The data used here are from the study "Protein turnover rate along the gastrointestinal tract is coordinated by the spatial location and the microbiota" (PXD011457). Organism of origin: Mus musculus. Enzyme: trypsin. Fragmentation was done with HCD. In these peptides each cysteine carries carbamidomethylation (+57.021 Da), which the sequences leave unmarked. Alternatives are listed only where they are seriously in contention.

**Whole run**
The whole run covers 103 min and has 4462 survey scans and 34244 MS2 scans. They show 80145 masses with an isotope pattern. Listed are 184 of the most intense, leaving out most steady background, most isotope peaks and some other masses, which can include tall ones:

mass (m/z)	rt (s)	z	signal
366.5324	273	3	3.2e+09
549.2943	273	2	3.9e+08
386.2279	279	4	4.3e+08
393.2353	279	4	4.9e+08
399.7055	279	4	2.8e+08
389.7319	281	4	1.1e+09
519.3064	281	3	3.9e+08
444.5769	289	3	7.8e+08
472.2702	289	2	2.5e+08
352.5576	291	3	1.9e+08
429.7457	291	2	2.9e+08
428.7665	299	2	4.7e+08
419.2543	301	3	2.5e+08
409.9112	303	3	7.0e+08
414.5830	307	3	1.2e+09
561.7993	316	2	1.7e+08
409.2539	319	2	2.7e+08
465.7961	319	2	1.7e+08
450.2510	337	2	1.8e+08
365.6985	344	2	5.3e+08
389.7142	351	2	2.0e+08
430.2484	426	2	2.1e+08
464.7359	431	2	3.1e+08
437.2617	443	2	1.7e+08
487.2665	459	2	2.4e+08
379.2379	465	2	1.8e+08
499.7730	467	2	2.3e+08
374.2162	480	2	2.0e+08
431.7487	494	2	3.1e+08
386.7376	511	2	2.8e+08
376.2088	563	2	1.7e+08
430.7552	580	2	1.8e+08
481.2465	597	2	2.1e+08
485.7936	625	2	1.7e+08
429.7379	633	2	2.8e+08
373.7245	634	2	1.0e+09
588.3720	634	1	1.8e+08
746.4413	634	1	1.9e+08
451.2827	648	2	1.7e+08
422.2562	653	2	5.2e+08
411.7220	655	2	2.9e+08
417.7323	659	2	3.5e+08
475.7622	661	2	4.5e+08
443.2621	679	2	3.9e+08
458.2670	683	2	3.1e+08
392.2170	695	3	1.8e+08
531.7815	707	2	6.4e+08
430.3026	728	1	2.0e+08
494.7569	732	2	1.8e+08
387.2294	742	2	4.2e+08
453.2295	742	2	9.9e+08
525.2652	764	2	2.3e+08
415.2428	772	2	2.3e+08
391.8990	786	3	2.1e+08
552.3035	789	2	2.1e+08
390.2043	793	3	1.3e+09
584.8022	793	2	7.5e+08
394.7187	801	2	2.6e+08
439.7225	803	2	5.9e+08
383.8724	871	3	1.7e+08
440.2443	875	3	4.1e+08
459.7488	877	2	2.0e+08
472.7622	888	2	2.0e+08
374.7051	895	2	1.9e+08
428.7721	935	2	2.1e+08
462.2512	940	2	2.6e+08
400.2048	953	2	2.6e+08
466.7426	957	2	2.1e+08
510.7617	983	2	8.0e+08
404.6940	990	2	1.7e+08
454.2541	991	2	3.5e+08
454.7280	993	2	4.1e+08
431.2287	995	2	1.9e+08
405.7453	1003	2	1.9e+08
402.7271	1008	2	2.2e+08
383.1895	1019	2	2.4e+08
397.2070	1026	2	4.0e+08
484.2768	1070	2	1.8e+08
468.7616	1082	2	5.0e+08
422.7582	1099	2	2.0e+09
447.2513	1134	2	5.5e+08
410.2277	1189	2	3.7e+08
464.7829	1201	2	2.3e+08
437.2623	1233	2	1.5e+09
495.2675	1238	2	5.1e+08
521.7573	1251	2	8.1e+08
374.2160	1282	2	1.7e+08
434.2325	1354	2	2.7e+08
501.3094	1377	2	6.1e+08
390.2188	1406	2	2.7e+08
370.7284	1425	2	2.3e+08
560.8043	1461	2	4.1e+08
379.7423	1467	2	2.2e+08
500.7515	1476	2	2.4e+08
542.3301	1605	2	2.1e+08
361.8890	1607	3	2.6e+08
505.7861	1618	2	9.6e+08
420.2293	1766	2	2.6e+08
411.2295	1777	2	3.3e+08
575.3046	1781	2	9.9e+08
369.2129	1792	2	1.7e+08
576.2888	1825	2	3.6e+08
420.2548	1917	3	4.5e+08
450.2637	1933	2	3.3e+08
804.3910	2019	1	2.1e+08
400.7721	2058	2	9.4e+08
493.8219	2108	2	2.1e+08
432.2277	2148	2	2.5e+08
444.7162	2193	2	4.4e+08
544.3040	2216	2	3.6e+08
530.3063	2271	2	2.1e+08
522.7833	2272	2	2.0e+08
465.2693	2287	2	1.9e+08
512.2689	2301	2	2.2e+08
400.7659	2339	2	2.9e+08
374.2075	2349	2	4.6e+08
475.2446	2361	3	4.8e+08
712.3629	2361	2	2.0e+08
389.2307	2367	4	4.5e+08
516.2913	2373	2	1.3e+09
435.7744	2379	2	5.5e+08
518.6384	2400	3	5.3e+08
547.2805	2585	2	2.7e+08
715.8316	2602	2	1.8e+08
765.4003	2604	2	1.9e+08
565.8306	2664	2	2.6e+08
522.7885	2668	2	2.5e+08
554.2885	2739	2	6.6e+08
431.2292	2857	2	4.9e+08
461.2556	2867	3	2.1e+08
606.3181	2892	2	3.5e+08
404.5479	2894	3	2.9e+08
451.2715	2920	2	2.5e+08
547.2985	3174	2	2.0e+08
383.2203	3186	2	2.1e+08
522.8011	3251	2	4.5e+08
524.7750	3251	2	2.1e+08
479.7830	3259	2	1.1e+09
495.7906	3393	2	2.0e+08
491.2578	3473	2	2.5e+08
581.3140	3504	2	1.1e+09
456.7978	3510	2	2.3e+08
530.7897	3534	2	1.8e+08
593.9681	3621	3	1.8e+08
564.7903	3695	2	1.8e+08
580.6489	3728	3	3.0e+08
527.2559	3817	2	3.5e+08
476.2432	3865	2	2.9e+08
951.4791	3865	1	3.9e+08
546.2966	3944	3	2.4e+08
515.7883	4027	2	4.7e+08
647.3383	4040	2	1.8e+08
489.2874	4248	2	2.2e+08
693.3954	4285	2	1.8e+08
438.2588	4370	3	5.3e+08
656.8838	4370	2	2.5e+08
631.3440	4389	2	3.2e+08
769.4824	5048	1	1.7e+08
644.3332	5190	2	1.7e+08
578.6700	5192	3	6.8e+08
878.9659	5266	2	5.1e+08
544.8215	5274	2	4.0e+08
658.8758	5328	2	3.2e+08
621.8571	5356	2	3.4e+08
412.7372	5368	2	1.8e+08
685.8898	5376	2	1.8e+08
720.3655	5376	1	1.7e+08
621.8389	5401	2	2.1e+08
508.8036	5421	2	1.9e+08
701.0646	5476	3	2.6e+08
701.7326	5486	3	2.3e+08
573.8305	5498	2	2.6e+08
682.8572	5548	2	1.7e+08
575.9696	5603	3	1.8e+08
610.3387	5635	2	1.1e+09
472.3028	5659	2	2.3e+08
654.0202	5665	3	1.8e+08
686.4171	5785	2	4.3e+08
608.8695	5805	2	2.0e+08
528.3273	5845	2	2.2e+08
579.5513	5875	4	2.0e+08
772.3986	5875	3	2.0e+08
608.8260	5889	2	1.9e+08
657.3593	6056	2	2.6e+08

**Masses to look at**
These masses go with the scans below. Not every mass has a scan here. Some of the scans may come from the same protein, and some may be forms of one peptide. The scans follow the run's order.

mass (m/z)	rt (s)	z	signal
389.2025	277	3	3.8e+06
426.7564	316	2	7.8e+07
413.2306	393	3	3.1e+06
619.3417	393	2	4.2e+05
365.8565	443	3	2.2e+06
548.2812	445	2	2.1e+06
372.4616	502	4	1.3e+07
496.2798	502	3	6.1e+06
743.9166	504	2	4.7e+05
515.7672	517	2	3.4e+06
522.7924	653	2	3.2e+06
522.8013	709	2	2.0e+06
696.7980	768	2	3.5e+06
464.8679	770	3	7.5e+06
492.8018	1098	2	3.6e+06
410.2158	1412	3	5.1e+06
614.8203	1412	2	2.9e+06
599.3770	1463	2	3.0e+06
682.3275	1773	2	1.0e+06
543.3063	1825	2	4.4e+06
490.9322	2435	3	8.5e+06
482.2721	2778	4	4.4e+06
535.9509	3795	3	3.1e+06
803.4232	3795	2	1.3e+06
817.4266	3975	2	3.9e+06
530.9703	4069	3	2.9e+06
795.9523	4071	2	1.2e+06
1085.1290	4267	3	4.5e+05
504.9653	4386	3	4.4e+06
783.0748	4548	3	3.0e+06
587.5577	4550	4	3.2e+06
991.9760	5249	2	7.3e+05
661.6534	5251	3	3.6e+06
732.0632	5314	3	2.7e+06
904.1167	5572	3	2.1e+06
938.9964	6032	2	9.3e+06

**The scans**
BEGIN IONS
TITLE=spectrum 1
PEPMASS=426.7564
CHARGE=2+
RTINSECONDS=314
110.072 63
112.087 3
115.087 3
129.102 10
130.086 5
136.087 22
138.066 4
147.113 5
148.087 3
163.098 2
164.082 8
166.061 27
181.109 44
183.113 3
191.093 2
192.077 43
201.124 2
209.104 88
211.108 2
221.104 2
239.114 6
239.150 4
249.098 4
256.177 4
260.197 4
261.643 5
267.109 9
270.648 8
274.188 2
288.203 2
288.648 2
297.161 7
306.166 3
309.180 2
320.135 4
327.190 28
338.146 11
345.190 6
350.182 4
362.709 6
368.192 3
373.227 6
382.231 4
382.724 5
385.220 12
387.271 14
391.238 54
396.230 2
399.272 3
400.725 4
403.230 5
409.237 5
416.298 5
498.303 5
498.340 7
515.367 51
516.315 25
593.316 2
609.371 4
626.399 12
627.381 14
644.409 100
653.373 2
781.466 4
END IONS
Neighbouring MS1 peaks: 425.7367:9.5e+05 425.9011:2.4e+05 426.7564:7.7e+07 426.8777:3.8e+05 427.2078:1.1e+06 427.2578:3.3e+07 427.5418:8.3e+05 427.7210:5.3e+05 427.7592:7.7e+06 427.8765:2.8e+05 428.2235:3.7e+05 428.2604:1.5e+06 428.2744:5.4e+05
Call: AHEVRIK
Chance of being right: 0.99
From: Alcohol dehydrogenase 1 (Adh1, P00329) (or a close relative)
Marked peaks:
- y1, 147.113
- y2, 260.197
- y3, 416.298
- y4, 515.367
- y5, 644.409
- y6, 781.466
- y6²⁺, 391.238
- b2, 209.104
- b3, 338.146
- b5, 593.316
- b5²⁺, 297.161
- y1-H2O, 129.102
- y1-NH3, 130.086
- y3-NH3, 399.272
- y4-NH3, 498.340
- y5-H2O, 626.399
- y5-NH3, 627.381
- y6-H2O²⁺, 382.231
- y6-NH3²⁺, 382.724
- b2-H2O, 191.093
- b3-H2O, 320.135
- b5-NH3²⁺, 288.648
- b6-NH3²⁺, 345.190
- a2, 181.109
- HE-CO internal, 239.114
- HE-H2O internal, 249.098
- VR internal, 256.177
- HE internal, 267.109
- EVR internal, 385.220
- EVRI internal, 498.303
- immonium H, 110.072
- immonium R-NH3, 112.087

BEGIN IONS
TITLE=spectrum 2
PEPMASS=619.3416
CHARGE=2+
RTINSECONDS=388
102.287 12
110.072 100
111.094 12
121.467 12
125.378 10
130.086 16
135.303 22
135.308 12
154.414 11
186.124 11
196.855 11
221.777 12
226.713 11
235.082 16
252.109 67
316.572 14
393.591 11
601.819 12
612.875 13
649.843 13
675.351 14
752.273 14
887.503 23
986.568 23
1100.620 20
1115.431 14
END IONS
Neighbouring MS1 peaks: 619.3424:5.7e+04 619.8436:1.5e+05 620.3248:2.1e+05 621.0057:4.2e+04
Call: HNVIVGRNGSGK
Chance of being right: 0.90
From: Structural maintenance of chromosomes protein 3 (Smc3, Q9CW03)
Marked peaks:
- y7, 675.351
- y9, 887.503
- y10, 986.568
- y11, 1100.620
- b2, 252.109
- y1-NH3, 130.086
- y2-H2O, 186.124
- b2-NH3, 235.082
- immonium H, 110.072

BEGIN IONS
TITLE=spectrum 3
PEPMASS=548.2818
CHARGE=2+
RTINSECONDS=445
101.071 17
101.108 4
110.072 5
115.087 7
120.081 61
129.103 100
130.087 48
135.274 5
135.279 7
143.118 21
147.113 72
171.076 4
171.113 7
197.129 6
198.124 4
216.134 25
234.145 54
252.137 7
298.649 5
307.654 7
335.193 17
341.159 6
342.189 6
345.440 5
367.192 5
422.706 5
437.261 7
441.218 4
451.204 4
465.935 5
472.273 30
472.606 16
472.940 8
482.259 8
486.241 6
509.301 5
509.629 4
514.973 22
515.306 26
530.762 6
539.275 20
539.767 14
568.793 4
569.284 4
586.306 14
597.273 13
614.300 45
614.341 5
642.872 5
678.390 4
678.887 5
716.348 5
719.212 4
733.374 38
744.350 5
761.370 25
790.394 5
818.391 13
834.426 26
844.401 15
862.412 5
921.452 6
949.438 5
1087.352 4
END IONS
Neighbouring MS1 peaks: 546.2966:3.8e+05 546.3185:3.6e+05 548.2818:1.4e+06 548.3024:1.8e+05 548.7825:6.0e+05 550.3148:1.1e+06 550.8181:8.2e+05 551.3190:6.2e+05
Call: QGRGSQFTSK
Chance of being right: 0.99
From: Structural maintenance of chromosomes protein 3 (Smc3, Q9CW03)
Marked peaks:
- y1, 147.113
- y2, 234.145
- y3, 335.193
- y4, 482.259
- b3, 342.189
- b5, 486.241
- b6, 614.300
- b6²⁺, 307.654
- b7, 761.370
- b8, 862.412
- y1-H2O, 129.103
- y1-NH3, 130.087
- y2-H2O, 216.134
- b6-NH3, 597.273
- b6-H2O²⁺, 298.649
- b8-H2O, 844.401
- b8-H2O²⁺, 422.706
- a1, 101.071
- a6, 586.306
- a7, 733.374
- a8, 834.426
- prec-H2O²⁺, 539.275
- prec-NH3²⁺, 539.767
- immonium K, 101.108
- immonium F, 120.081

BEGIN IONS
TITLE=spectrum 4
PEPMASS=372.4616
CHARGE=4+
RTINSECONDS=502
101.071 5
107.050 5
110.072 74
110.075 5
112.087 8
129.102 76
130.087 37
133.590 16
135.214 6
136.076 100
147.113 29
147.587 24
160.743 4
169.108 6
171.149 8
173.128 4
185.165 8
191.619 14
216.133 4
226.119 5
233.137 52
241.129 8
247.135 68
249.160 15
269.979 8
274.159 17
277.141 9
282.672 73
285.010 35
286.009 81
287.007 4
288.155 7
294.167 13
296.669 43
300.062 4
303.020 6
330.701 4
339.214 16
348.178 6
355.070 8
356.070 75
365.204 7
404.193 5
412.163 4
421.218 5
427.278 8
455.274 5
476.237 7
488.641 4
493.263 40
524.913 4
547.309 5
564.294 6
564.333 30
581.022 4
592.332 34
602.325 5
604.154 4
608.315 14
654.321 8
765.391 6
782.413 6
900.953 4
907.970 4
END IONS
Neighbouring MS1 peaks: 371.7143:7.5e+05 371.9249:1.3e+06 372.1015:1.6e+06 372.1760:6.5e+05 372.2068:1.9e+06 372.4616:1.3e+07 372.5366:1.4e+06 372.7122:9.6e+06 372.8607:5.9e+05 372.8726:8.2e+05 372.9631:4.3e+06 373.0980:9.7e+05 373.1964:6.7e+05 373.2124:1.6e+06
Call: HRAQVIYTRNTK
Chance of being right: 0.99
From: Small ribosomal subunit protein eS25 (Rps25, P62852)
Marked peaks:
- y1, 147.113
- y6, 782.413
- b2, 294.167
- b2²⁺, 147.587
- b3, 365.204
- b4, 493.263
- b4²⁺, 247.135
- b5, 592.332
- b5²⁺, 296.669
- y1-H2O, 129.102
- y1-NH3, 130.087
- y5-NH3, 602.325
- y6-NH3, 765.391
- b2-NH3, 277.141
- b3-NH3, 348.178
- b4-NH3, 476.237
- b5-NH3²⁺, 288.155
- a5, 564.333
- YTR internal, 421.218
- RAQV internal, 455.274
- immonium Q, 101.071
- immonium H, 110.072
- immonium R-NH3, 112.087
- immonium Y, 136.076

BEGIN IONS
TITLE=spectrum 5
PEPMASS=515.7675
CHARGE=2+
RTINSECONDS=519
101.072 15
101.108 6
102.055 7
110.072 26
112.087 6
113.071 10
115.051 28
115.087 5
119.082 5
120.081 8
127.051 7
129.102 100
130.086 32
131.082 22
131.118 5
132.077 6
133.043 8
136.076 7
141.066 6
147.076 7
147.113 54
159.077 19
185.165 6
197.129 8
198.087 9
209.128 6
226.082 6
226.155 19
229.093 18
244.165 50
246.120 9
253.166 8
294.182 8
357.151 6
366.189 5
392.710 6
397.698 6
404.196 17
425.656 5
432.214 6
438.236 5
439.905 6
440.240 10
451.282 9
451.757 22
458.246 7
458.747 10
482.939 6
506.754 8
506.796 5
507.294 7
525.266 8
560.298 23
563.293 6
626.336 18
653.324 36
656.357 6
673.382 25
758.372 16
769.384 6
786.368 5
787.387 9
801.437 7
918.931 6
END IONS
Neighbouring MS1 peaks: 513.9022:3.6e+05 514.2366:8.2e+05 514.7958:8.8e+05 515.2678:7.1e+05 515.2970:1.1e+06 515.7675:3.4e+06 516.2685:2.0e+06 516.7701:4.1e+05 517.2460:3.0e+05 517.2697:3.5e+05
Call: GGNQLRCPK as its M+1 isotope
Chance of being right: 0.99
From: ATP-dependent clpX-like chaperone, mitochondrial (Clpx, Q9JHS4)
Marked peaks:
- y1, 147.113
- y2, 244.165
- y3, 404.196
- y4, 560.298
- y5, 673.382
- y6, 801.437
- y7²⁺, 458.246
- b2, 115.051
- b3, 229.093
- b4, 357.151
- b6, 626.336
- b7, 786.368
- y1-H2O, 129.102
- y1-NH3, 130.086
- y2-H2O, 226.155
- y5-NH3, 656.357
- y6-NH3²⁺, 392.710
- a7, 758.372
- prec-NH3²⁺, 506.754
- immonium Q, 101.072
- immonium K, 101.108
- immonium R-NH3, 112.087
- immonium C(cam), 133.043
- y7²⁺ 13C, 458.747

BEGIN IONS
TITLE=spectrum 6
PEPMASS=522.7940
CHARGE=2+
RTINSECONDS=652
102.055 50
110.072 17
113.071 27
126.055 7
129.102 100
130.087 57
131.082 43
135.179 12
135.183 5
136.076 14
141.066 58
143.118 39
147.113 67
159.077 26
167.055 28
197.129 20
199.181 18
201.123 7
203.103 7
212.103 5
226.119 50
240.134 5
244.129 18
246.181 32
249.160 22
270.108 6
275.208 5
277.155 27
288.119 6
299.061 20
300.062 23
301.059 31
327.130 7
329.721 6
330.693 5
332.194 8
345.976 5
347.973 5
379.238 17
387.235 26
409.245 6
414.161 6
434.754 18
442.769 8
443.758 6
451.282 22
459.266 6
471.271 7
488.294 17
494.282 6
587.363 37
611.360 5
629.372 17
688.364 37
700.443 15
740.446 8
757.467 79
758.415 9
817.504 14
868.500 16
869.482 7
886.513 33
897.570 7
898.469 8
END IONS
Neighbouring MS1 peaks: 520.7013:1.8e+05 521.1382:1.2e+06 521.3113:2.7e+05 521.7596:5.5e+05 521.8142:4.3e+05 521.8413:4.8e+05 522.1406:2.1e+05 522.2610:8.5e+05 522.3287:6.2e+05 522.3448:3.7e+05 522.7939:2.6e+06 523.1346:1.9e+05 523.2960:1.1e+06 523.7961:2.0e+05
Call: TGEKAAPRSK
Chance of being right: 0.98
From: Histone-lysine N-methyltransferase 2C (Kmt2c, Q8BRH4)
Marked peaks:
- y1, 147.113
- y6, 629.372
- y7, 757.467
- y7²⁺, 379.238
- y8, 886.513
- y8²⁺, 443.758
- b2, 159.077
- b3, 288.119
- b5²⁺, 244.129
- b9, 898.469
- y1-H2O, 129.102
- y1-NH3, 130.087
- y6-H2O, 611.360
- y7-NH3, 740.446
- y8-H2O, 868.500
- y8-NH3, 869.482
- y8-H2O²⁺, 434.754
- b2-H2O, 141.066
- b3-H2O, 270.108
- a2, 131.082
- AAP internal, 240.134
- immonium E, 102.055

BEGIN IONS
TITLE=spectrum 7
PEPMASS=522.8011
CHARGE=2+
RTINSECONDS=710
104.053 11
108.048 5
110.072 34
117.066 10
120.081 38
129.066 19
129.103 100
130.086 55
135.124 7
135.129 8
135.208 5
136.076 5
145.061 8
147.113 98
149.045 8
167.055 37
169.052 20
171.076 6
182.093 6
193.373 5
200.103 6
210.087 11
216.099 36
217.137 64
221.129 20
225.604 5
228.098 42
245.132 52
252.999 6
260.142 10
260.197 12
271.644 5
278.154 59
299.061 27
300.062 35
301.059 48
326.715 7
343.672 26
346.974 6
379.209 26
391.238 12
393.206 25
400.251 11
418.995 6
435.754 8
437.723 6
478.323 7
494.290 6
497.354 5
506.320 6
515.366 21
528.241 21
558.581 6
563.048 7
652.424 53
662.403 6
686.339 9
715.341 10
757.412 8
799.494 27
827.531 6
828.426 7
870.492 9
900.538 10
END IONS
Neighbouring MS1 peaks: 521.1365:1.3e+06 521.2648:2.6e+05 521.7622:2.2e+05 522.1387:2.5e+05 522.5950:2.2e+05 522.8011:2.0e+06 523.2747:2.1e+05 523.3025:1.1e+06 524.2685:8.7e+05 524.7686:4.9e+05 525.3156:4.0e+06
Call: GSTFHRVIK
Chance of being right: 0.99
From: Peptidyl-prolyl cis-trans isomerase H (Ppih, Q9D868)
Marked peaks:
- y1, 147.113
- y2, 260.197
- y4, 515.366
- y5, 652.424
- y5²⁺, 326.715
- y6, 799.494
- y6²⁺, 400.251
- y7, 900.538
- y8²⁺, 494.290
- b2, 145.061
- b6, 686.339
- b6²⁺, 343.672
- b7²⁺, 393.206
- y1-H2O, 129.103
- y1-NH3, 130.086
- y4-H2O, 497.354
- b3-H2O, 228.098
- a2, 117.066
- HRVI internal, 506.320
- immonium H, 110.072
- immonium F, 120.081

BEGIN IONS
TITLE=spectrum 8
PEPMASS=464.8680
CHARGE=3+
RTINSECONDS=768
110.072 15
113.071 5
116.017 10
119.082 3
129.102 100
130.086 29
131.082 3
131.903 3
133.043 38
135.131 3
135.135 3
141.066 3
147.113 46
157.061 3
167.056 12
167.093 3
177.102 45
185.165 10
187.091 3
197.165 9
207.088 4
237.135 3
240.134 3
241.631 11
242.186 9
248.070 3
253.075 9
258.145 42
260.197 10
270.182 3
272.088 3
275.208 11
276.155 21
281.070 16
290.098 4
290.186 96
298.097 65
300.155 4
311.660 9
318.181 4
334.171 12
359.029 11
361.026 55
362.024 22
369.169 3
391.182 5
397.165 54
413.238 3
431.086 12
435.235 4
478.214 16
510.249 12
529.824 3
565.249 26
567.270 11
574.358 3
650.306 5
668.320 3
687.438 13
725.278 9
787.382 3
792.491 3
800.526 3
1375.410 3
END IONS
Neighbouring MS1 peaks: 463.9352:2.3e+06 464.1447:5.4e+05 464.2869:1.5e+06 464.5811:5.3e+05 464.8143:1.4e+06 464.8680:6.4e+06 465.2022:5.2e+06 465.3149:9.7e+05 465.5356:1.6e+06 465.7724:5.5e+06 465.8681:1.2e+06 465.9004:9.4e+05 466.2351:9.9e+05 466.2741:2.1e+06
Call: CHVIGTCSSDEK
Chance of being right: 0.99
From: Prostaglandin reductase-3 (Ptgr3, Q8BGC4)
Marked peaks:
- y1, 147.113
- y2, 276.155
- y3, 391.182
- y4, 478.214
- y5, 565.249
- y6, 725.278
- b2, 298.097
- b3, 397.165
- b4, 510.249
- b5, 567.270
- b6, 668.320
- y1-H2O, 129.102
- y1-NH3, 130.086
- y2-H2O, 258.145
- y3-H2O²⁺, 187.091
- b6-H2O, 650.306
- a1, 133.043
- a3, 369.169
- HV internal, 237.135
- CS internal, 248.070
- VIG internal, 270.182
- SSD-H2O internal, 272.088
- SSD internal, 290.098
- immonium H, 110.072

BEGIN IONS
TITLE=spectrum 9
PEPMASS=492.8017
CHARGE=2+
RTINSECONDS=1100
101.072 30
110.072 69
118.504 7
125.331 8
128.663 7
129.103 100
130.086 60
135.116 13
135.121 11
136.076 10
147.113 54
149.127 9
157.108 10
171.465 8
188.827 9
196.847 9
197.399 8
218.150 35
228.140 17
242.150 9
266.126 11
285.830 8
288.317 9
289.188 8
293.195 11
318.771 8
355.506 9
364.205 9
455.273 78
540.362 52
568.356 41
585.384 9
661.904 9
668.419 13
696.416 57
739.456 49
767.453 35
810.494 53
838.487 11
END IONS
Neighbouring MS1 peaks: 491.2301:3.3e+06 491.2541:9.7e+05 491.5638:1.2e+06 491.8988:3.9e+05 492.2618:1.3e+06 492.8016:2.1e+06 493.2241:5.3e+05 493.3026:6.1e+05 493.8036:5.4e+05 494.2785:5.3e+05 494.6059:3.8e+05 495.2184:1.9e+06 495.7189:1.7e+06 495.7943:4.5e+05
Call: RGLQIQAAK
Chance of being right: 0.99
From: Actin-related protein 10 (Actr10, Q9QZB7)
Marked peaks:
- y1, 147.113
- y2, 218.150
- y3, 289.188
- b4, 455.273
- b4²⁺, 228.140
- b5, 568.356
- b6, 696.416
- b7, 767.453
- b8, 838.487
- y1-H2O, 129.103
- y1-NH3, 130.086
- a5, 540.362
- a6, 668.419
- a7, 739.456
- a8, 810.494
- LQ internal, 242.150
- immonium Q, 101.072

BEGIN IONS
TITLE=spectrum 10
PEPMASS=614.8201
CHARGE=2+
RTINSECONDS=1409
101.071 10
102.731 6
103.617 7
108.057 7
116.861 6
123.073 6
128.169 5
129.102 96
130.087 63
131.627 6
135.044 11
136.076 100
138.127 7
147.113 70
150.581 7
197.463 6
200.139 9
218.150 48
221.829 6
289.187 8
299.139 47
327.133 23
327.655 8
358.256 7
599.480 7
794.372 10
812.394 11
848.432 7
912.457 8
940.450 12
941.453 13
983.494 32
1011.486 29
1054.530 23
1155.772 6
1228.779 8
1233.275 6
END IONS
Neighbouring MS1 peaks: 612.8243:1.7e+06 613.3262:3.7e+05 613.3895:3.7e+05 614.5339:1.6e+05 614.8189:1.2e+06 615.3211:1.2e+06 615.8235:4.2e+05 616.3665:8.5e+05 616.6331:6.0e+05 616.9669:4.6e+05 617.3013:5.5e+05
Call: YYLRESQAAK
Chance of being right: 0.99
From: Sorting nexin-6 (Snx6, Q6P8X1)
Marked peaks:
- y1, 147.113
- y2, 218.150
- y3, 289.187
- b2, 327.133
- b6, 812.394
- b7, 940.450
- b8, 1011.486
- y1-H2O, 129.102
- y1-NH3, 130.087
- y2-H2O, 200.139
- a2, 299.139
- a7, 912.457
- a8, 983.494
- immonium Q, 101.071
- immonium Y, 136.076
- b7 13C, 941.453

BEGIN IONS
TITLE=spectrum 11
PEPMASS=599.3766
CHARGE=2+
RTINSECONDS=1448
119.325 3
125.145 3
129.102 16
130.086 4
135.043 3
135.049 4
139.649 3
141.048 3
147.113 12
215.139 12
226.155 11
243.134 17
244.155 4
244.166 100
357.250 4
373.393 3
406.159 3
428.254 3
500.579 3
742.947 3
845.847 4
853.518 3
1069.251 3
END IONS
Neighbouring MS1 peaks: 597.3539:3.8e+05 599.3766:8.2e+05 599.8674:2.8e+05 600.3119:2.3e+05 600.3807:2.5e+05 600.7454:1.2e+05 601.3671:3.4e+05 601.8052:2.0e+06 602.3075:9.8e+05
Call: EIAKKAQALPK as its M+1 isotope
Chance of being right: 0.55
From: Adenosine kinase (Adk, P55264), if the peptide is right
Marked peaks:
- y1, 147.113
- y2, 244.166
- y3, 357.250
- b2, 243.134
- y1-H2O, 129.102
- y1-NH3, 130.086
- y2-H2O, 226.155
- a2, 215.139

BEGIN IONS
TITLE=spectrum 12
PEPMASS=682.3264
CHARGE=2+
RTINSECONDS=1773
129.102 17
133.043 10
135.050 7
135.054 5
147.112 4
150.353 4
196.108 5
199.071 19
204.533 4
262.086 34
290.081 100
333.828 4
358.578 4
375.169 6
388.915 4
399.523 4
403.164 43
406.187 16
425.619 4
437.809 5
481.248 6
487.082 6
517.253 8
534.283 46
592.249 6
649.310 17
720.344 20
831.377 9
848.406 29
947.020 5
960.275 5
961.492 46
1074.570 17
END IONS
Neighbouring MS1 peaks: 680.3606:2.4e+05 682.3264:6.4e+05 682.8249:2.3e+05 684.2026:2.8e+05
Call: CEILQADARCK
Chance of being right: 0.99
From: Kelch-like ECH-associated protein 1 (Keap1, Q9Z2X8)
Marked peaks:
- y1, 147.112
- y4, 534.283
- y5, 649.310
- y6, 720.344
- y7, 848.406
- y8, 961.492
- y8²⁺, 481.248
- y9, 1074.570
- b2, 290.081
- b3, 403.164
- y1-H2O, 129.102
- y4-NH3, 517.253
- y7-NH3, 831.377
- a1, 133.043
- a2, 262.086
- a3, 375.169

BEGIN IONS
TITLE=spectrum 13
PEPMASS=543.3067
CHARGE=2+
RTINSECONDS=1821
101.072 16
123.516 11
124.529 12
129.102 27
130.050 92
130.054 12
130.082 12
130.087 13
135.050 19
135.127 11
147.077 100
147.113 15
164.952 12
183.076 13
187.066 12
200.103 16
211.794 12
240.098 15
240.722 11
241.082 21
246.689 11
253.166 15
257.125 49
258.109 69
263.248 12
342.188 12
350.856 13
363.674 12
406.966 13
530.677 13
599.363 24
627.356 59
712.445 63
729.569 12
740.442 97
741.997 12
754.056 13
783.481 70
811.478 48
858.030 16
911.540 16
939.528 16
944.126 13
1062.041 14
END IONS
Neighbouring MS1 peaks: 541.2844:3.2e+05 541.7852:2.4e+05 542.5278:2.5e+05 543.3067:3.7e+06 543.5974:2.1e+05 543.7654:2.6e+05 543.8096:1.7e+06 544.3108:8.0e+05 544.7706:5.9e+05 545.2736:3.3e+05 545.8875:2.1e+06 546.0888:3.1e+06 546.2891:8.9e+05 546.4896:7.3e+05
Call: ANRTALLAQQ
Chance of being right: 0.99
From: Leucine-rich repeat flightless-interacting protein 2 (Lrrfip2, Q91WK0)
Marked peaks:
- y1, 147.077
- b3, 342.188
- b6, 627.356
- b7, 740.442
- b8, 811.478
- b9, 939.528
- y1-NH3, 130.050
- y2-H2O, 257.125
- y2-NH3, 258.109
- a6, 599.363
- a7, 712.445
- a8, 783.481
- a9, 911.540
- AQ internal, 200.103
- immonium Q, 101.072

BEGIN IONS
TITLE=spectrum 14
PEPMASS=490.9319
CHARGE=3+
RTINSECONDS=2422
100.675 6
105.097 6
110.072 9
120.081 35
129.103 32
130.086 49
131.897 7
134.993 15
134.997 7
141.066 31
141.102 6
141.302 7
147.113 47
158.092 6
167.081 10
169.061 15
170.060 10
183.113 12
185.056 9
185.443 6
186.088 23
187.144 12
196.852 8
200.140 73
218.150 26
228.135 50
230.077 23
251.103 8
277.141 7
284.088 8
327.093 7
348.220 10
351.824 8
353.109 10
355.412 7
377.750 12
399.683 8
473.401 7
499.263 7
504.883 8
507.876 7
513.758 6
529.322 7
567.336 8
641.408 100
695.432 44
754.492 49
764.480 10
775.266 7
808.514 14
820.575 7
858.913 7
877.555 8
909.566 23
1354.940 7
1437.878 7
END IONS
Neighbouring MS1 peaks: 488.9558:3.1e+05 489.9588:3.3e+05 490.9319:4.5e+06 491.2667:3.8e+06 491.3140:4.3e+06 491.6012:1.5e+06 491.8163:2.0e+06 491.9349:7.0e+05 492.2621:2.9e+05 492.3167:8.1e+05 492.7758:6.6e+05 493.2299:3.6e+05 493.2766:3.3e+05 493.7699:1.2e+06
Call: ANDNFTIHRLAAK
Chance of being right: 0.99
From: von Willebrand factor A domain-containing protein 5A (Vwa5a, Q99KC8)
Marked peaks:
- y1, 147.113
- y2, 218.150
- y6, 695.432
- y6²⁺, 348.220
- y7, 808.514
- y8, 909.566
- b2, 186.088
- y1-H2O, 129.103
- y1-NH3, 130.086
- y2-H2O, 200.140
- b2-NH3, 169.061
- b3-NH3, 284.088
- a2, 158.092
- FTIH internal, 499.263
- immonium H, 110.072
- immonium F, 120.081

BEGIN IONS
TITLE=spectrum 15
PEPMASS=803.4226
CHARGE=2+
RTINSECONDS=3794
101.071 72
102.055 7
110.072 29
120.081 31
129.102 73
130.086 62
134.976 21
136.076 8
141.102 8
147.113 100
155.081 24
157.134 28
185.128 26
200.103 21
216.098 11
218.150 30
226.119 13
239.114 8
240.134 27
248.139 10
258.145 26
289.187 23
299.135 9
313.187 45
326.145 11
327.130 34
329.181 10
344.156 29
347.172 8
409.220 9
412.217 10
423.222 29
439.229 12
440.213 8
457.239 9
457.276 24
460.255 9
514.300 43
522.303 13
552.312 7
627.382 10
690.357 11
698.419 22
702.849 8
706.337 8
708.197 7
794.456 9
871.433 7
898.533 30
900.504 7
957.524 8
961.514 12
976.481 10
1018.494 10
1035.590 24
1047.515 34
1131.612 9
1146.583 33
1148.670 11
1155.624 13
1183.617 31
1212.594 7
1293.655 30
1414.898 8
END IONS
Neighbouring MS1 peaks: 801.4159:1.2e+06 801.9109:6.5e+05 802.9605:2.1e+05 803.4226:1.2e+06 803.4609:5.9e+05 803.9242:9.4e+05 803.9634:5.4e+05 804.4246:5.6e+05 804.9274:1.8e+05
Call: LAQFVARNGPEFEK
Chance of being right: 0.99
From: Calcium homeostasis endoplasmic reticulum protein (Cherp, Q8CGZ0)
Marked peaks:
- y1, 147.113
- y3, 423.222
- y6, 706.337
- y8, 976.481
- y9, 1047.515
- y10, 1146.583
- y11, 1293.655
- b2, 185.128
- b3, 313.187
- b4, 460.255
- b8, 900.504
- b9, 957.524
- b11, 1183.617
- y1-H2O, 129.102
- y1-NH3, 130.086
- y2-H2O, 258.145
- y12-NH3²⁺, 702.849
- a2, 157.134
- a11, 1155.624
- AQF internal, 347.172
- immonium Q, 101.071
- immonium E, 102.055
- immonium F, 120.081
Likely co-fragmented peptide: QSGAIIHTVALGPAAAK (2+), giving b2 216.098, y2 218.150, y3 289.187, b4 344.156, b5 457.239, y5 457.276, y6 514.300, y7 627.382, y8 698.419, y10 898.533, y11 1035.590, y12 1148.670

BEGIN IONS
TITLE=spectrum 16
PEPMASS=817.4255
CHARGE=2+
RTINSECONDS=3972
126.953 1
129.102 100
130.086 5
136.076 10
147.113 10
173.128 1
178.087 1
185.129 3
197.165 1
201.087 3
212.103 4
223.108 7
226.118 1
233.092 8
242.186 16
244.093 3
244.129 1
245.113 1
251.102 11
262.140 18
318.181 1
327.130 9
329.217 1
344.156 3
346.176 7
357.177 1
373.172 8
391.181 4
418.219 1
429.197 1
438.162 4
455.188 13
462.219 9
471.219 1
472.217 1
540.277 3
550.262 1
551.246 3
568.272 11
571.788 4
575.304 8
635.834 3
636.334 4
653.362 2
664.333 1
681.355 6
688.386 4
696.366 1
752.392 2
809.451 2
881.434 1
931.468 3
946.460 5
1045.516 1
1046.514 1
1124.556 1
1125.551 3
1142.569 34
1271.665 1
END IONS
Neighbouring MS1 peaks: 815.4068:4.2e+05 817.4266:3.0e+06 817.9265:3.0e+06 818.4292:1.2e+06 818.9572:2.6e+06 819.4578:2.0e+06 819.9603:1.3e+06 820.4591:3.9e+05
Call: YSLKPNDQILAEDK
Chance of being right: 0.99
From: Adenosine kinase (Adk, P55264)
Marked peaks:
- y1, 147.113
- y2, 262.140
- y3, 391.181
- y4, 462.219
- y5, 575.304
- y6, 688.386
- y8, 931.468
- y9, 1045.516
- y10, 1142.569
- y10²⁺, 571.788
- y11²⁺, 635.834
- b2, 251.102
- b8, 946.460
- y1-H2O, 129.102
- y1-NH3, 130.086
- y2-H2O, 244.129
- y2-NH3, 245.113
- y3-H2O, 373.172
- y10-H2O, 1124.556
- y10-NH3, 1125.551
- b2-H2O, 233.092
- b3-H2O, 346.176
- a2, 223.108
- LA internal, 185.129
- AE internal, 201.087
- PN internal, 212.103
- LK internal, 242.186
- DQ internal, 244.093
- PND internal, 327.130
- SLK internal, 329.217
- DQI internal, 357.177
- LAED internal, 429.197
- PNDQ internal, 455.188
- NDQI internal, 471.219
- PNDQI internal, 568.272
- PNDQIL internal, 681.355
- immonium Y, 136.076
- y11²⁺ 13C, 636.334
- y9 13C, 1046.514

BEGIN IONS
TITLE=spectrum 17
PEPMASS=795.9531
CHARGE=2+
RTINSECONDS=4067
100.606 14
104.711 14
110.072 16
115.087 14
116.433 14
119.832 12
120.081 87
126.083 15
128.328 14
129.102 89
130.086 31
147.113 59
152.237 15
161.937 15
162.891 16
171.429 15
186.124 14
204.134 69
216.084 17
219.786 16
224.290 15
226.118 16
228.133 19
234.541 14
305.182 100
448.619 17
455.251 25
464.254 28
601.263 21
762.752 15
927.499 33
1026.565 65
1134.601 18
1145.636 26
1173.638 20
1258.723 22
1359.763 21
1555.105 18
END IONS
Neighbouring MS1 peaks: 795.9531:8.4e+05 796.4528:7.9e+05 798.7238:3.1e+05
Call: NIARVSGGTAVFITGK
Chance of being right: 0.90
From: von Willebrand factor A domain-containing protein 5A (Vwa5a, Q99KC8)
Marked peaks:
- y1, 147.113
- y2, 204.134
- y3, 305.182
- b2, 228.133
- b10, 927.499
- b10²⁺, 464.254
- b11, 1026.565
- b12, 1173.638
- y1-H2O, 129.102
- y1-NH3, 130.086
- y2-H2O, 186.124
- b10-H2O²⁺, 455.251
- a12, 1145.636
- immonium F, 120.081

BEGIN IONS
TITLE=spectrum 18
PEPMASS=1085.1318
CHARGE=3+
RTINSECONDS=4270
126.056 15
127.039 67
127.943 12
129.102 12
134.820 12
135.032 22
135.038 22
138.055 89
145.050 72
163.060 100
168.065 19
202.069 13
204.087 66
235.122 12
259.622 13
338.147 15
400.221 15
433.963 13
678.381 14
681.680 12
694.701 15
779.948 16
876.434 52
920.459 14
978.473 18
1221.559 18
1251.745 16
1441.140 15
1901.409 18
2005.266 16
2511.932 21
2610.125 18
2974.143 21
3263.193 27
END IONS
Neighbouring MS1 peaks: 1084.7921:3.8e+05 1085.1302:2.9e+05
Call: no reliable match

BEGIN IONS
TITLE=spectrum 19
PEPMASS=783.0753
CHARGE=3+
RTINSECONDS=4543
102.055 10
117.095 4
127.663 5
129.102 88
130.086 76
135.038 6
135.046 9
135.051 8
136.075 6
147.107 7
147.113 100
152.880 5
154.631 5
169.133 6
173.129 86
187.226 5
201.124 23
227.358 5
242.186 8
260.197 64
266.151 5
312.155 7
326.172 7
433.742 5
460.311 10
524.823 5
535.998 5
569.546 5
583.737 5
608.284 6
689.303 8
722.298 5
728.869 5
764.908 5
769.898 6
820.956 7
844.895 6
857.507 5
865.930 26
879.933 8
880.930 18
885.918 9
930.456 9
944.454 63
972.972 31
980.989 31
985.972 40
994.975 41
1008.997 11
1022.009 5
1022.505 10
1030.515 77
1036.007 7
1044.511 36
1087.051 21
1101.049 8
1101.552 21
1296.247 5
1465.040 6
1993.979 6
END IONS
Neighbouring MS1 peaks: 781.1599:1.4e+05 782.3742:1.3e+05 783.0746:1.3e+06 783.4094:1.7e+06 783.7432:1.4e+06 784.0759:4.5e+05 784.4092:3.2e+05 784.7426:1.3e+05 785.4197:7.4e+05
Call: SIGCDRPINYRTEPVETVLK
Chance of being right: 0.90
From: Prostaglandin reductase-3 (Ptgr3, Q8BGC4)
Marked peaks:
- y1, 147.113
- y2, 260.197
- y4, 460.311
- b2, 201.124
- b6, 689.303
- b15²⁺, 879.933
- b16²⁺, 944.454
- b17²⁺, 994.975
- b18²⁺, 1044.511
- b19²⁺, 1101.049
- y1-H2O, 129.102
- y1-NH3, 130.086
- y2-H2O, 242.186
- y14-H2O²⁺, 820.956
- b17-H2O²⁺, 985.972
- b18-NH3²⁺, 1036.007
- a2, 173.129
- EPV internal, 326.172
- immonium E, 102.055
- immonium Y, 136.075
- b19²⁺ 13C, 1101.552

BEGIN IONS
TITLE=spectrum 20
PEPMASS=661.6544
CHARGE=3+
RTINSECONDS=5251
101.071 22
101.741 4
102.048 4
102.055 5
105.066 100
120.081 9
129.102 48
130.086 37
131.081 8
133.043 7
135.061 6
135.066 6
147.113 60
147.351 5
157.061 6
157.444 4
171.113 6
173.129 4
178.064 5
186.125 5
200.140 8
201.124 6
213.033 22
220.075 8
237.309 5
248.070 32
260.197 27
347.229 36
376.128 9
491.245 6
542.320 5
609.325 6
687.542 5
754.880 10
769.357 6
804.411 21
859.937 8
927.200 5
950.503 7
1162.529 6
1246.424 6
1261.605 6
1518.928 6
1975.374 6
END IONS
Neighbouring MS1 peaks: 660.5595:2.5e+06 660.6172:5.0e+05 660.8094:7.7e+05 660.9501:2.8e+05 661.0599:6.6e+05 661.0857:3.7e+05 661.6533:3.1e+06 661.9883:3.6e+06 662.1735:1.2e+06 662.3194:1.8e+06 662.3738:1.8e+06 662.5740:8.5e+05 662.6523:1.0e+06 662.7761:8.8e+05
Call: SCQVENGRVIACFDSLK
Chance of being right: 0.99
From: Muscleblind-like protein 2 (Mbnl2, Q8C181) (or a close relative)
Marked peaks:
- y1, 147.113
- y2, 260.197
- y3, 347.229
- y5, 609.325
- y6, 769.357
- y13²⁺, 754.880
- y14²⁺, 804.411
- b2, 248.070
- b3, 376.128
- y1-H2O, 129.102
- y1-NH3, 130.086
- y15-NH3²⁺, 859.937
- a2, 220.075
- SL-CO internal, 173.129
- SL internal, 201.124
- immonium Q, 101.071
- immonium E, 102.055
- immonium F, 120.081
- immonium C(cam), 133.043

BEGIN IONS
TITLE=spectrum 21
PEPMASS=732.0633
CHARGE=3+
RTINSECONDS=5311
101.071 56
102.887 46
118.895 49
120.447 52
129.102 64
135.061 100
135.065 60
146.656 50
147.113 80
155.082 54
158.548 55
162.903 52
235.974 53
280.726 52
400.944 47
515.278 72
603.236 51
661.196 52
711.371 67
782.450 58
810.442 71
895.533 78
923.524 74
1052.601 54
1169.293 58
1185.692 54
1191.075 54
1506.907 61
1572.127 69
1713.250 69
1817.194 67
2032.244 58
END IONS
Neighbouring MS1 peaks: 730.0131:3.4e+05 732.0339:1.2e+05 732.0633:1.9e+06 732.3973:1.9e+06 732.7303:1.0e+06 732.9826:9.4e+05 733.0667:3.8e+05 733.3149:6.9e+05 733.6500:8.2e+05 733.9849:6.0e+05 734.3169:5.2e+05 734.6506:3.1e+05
Call: GPEIRTGVLQGGPESEVEIVK
Chance of being right: 0.90
From: Pyruvate kinase PKLR (Pklr, P53657)
Marked peaks:
- y1, 147.113
- y9²⁺, 515.278
- b2, 155.082
- b7, 711.371
- b8, 810.442
- b9, 923.524
- y1-H2O, 129.102
- a8, 782.450
- a9, 895.533
- immonium Q, 101.071

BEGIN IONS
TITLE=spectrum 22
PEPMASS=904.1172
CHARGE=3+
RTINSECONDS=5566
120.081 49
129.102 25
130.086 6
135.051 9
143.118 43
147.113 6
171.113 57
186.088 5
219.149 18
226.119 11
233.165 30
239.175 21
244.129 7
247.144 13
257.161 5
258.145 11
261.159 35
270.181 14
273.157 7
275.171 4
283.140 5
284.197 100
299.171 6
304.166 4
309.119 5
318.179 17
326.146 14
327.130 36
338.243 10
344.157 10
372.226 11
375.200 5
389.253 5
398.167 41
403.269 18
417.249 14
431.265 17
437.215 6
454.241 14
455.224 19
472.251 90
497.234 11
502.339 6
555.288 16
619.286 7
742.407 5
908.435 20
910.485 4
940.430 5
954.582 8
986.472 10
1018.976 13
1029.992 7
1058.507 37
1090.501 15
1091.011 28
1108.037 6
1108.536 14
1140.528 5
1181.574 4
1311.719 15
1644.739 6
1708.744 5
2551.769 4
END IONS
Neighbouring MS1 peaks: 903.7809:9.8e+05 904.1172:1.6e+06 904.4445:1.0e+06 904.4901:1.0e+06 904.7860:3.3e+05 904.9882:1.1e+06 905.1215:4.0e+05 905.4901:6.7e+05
Call: GILFVGSGVSGGEEGARYGPSLM(ox)PGGNK as its M+1 isotope
Chance of being right: 0.90
From: 6-phosphogluconate dehydrogenase, decarboxylating (Pgd, Q9DCD0)
Marked peaks:
- y1, 147.113
- y3, 318.179
- y4, 375.200
- y5, 472.251
- y6, 619.286
- y19²⁺, 940.430
- y23²⁺, 1090.501
- b2, 171.113
- b3, 284.197
- b4, 431.265
- y1-H2O, 129.102
- y1-NH3, 130.086
- y2-NH3, 244.129
- y5-NH3, 455.224
- y6-CH4SO, 555.288
- y19-CH4SO²⁺, 908.435
- y23-CH4SO²⁺, 1058.507
- a2, 143.118
- a4, 403.269
- FV-CO internal, 219.149
- LF-CO internal, 233.165
- FV internal, 247.144
- LF internal, 261.159
- FVG internal, 304.166
- PGGN internal, 326.146
- LFVG internal, 417.249
- immonium F, 120.081
- y23²⁺ 13C, 1091.011

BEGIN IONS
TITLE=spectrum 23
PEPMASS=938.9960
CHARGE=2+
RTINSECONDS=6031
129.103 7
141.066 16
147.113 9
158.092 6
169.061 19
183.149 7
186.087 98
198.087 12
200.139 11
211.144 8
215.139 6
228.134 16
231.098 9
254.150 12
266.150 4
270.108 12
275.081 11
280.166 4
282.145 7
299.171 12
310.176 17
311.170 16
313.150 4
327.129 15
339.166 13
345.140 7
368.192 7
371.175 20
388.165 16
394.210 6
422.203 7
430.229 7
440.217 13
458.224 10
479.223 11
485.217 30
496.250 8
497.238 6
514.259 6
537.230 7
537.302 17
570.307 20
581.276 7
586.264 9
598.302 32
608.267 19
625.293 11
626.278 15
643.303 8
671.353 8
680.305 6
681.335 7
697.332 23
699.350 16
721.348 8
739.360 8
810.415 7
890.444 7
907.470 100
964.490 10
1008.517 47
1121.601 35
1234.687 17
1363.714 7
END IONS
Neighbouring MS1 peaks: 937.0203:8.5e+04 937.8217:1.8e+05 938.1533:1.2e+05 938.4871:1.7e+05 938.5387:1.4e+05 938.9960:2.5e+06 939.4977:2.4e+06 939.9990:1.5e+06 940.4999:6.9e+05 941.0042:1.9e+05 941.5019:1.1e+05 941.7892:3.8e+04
Call: ANLGGTEILTPLCNIYK
Chance of being right: 0.99
From: von Willebrand factor A domain-containing protein 5A (Vwa5a, Q99KC8)
Marked peaks:
- y1, 147.113
- y2, 310.176
- y4, 537.302
- y5, 697.332
- y6, 810.415
- y7, 907.470
- y8, 1008.517
- y9, 1121.601
- y10, 1234.687
- b2, 186.087
- b3, 299.171
- b6, 514.259
- b7, 643.303
- y1-H2O, 129.103
- y5-NH3, 680.305
- y7-NH3, 890.444
- b2-NH3, 169.061
- b3-NH3, 282.145
- b4-NH3, 339.166
- b6-H2O, 496.250
- b6-NH3, 497.238
- b7-H2O, 625.293
- b7-NH3, 626.278
- b8-NH3, 739.360
- a2, 158.092
- PL-CO internal, 183.149
- NL-CO internal, 200.139
- PL internal, 211.144
- LT internal, 215.139
- NL internal, 228.134
- TE internal, 231.098
- CN internal, 275.081
- GGTE internal, 345.140
- PLC internal, 371.175
- LCN internal, 388.165
- PLCN internal, 485.217
- PLCNI internal, 598.302

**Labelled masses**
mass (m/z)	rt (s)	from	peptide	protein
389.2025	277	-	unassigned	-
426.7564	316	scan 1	AHEVRIK	Adh1 (or a close relative)
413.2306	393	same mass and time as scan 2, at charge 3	HNVIVGRNGSGK	Smc3
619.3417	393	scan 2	HNVIVGRNGSGK	Smc3
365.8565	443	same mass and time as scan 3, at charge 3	QGRGSQFTSK	Smc3
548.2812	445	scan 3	QGRGSQFTSK	Smc3
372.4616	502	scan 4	HRAQVIYTRNTK	Rps25
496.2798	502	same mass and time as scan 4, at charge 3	HRAQVIYTRNTK	Rps25
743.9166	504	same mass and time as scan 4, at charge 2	HRAQVIYTRNTK	Rps25
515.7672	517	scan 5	GGNQLRCPK as its M+1 isotope	Clpx
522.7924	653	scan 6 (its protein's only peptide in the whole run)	TGEKAAPRSK	Kmt2c (rests on one peptide)
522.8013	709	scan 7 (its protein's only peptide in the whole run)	GSTFHRVIK	Ppih (rests on one peptide)
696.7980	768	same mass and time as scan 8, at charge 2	CHVIGTCSSDEK	Ptgr3
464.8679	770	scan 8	CHVIGTCSSDEK	Ptgr3
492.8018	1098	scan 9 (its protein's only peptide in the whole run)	RGLQIQAAK	Actr10 (rests on one peptide)
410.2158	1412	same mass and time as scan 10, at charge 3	YYLRESQAAK	Snx6
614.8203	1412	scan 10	YYLRESQAAK	Snx6
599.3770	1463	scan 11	EIAKKAQALPK as its M+1 isotope (uncertain)	Adk, if the peptide is right
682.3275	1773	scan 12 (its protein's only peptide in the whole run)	CEILQADARCK	Keap1 (rests on one peptide)
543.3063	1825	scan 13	ANRTALLAQQ	Lrrfip2
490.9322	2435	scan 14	ANDNFTIHRLAAK	Vwa5a
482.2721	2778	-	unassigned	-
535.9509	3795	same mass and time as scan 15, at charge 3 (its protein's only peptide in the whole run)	LAQFVARNGPEFEK	Cherp (rests on one peptide)
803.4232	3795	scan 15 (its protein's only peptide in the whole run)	LAQFVARNGPEFEK	Cherp (rests on one peptide)
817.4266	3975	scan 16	YSLKPNDQILAEDK	Adk
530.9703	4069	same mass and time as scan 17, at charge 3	NIARVSGGTAVFITGK	Vwa5a
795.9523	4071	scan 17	NIARVSGGTAVFITGK	Vwa5a
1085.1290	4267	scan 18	unassigned	-
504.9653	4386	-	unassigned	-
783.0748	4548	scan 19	SIGCDRPINYRTEPVETVLK	Ptgr3
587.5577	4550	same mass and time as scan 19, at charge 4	SIGCDRPINYRTEPVETVLK	Ptgr3
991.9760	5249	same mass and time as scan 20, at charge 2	SCQVENGRVIACFDSLK	Mbnl2 (or a close relative)
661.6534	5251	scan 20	SCQVENGRVIACFDSLK	Mbnl2 (or a close relative)
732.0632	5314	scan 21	GPEIRTGVLQGGPESEVEIVK	Pklr
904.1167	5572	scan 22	GILFVGSGVSGGEEGARYGPSLM(ox)PGGNK as its M+1 isotope	Pgd
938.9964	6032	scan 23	ANLGGTEILTPLCNIYK	Vwa5a

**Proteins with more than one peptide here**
- Scans 2 and 3: 2 peptides of Structural maintenance of chromosomes protein 3 (Smc3, Q9CW03). These scans cover residues 27-38 and 379-388 of its 1217 residues.
- Scans 8 and 19: 2 peptides of Prostaglandin reductase-3 (Ptgr3, Q8BGC4). These scans cover residues 198-209 and 215-234 of its 377 residues.
- Scans 14, 17 and 23: 3 peptides of von Willebrand factor A domain-containing protein 5A (Vwa5a, Q99KC8). These scans cover residues 362-378, 432-447 and 539-551 of its 793 residues.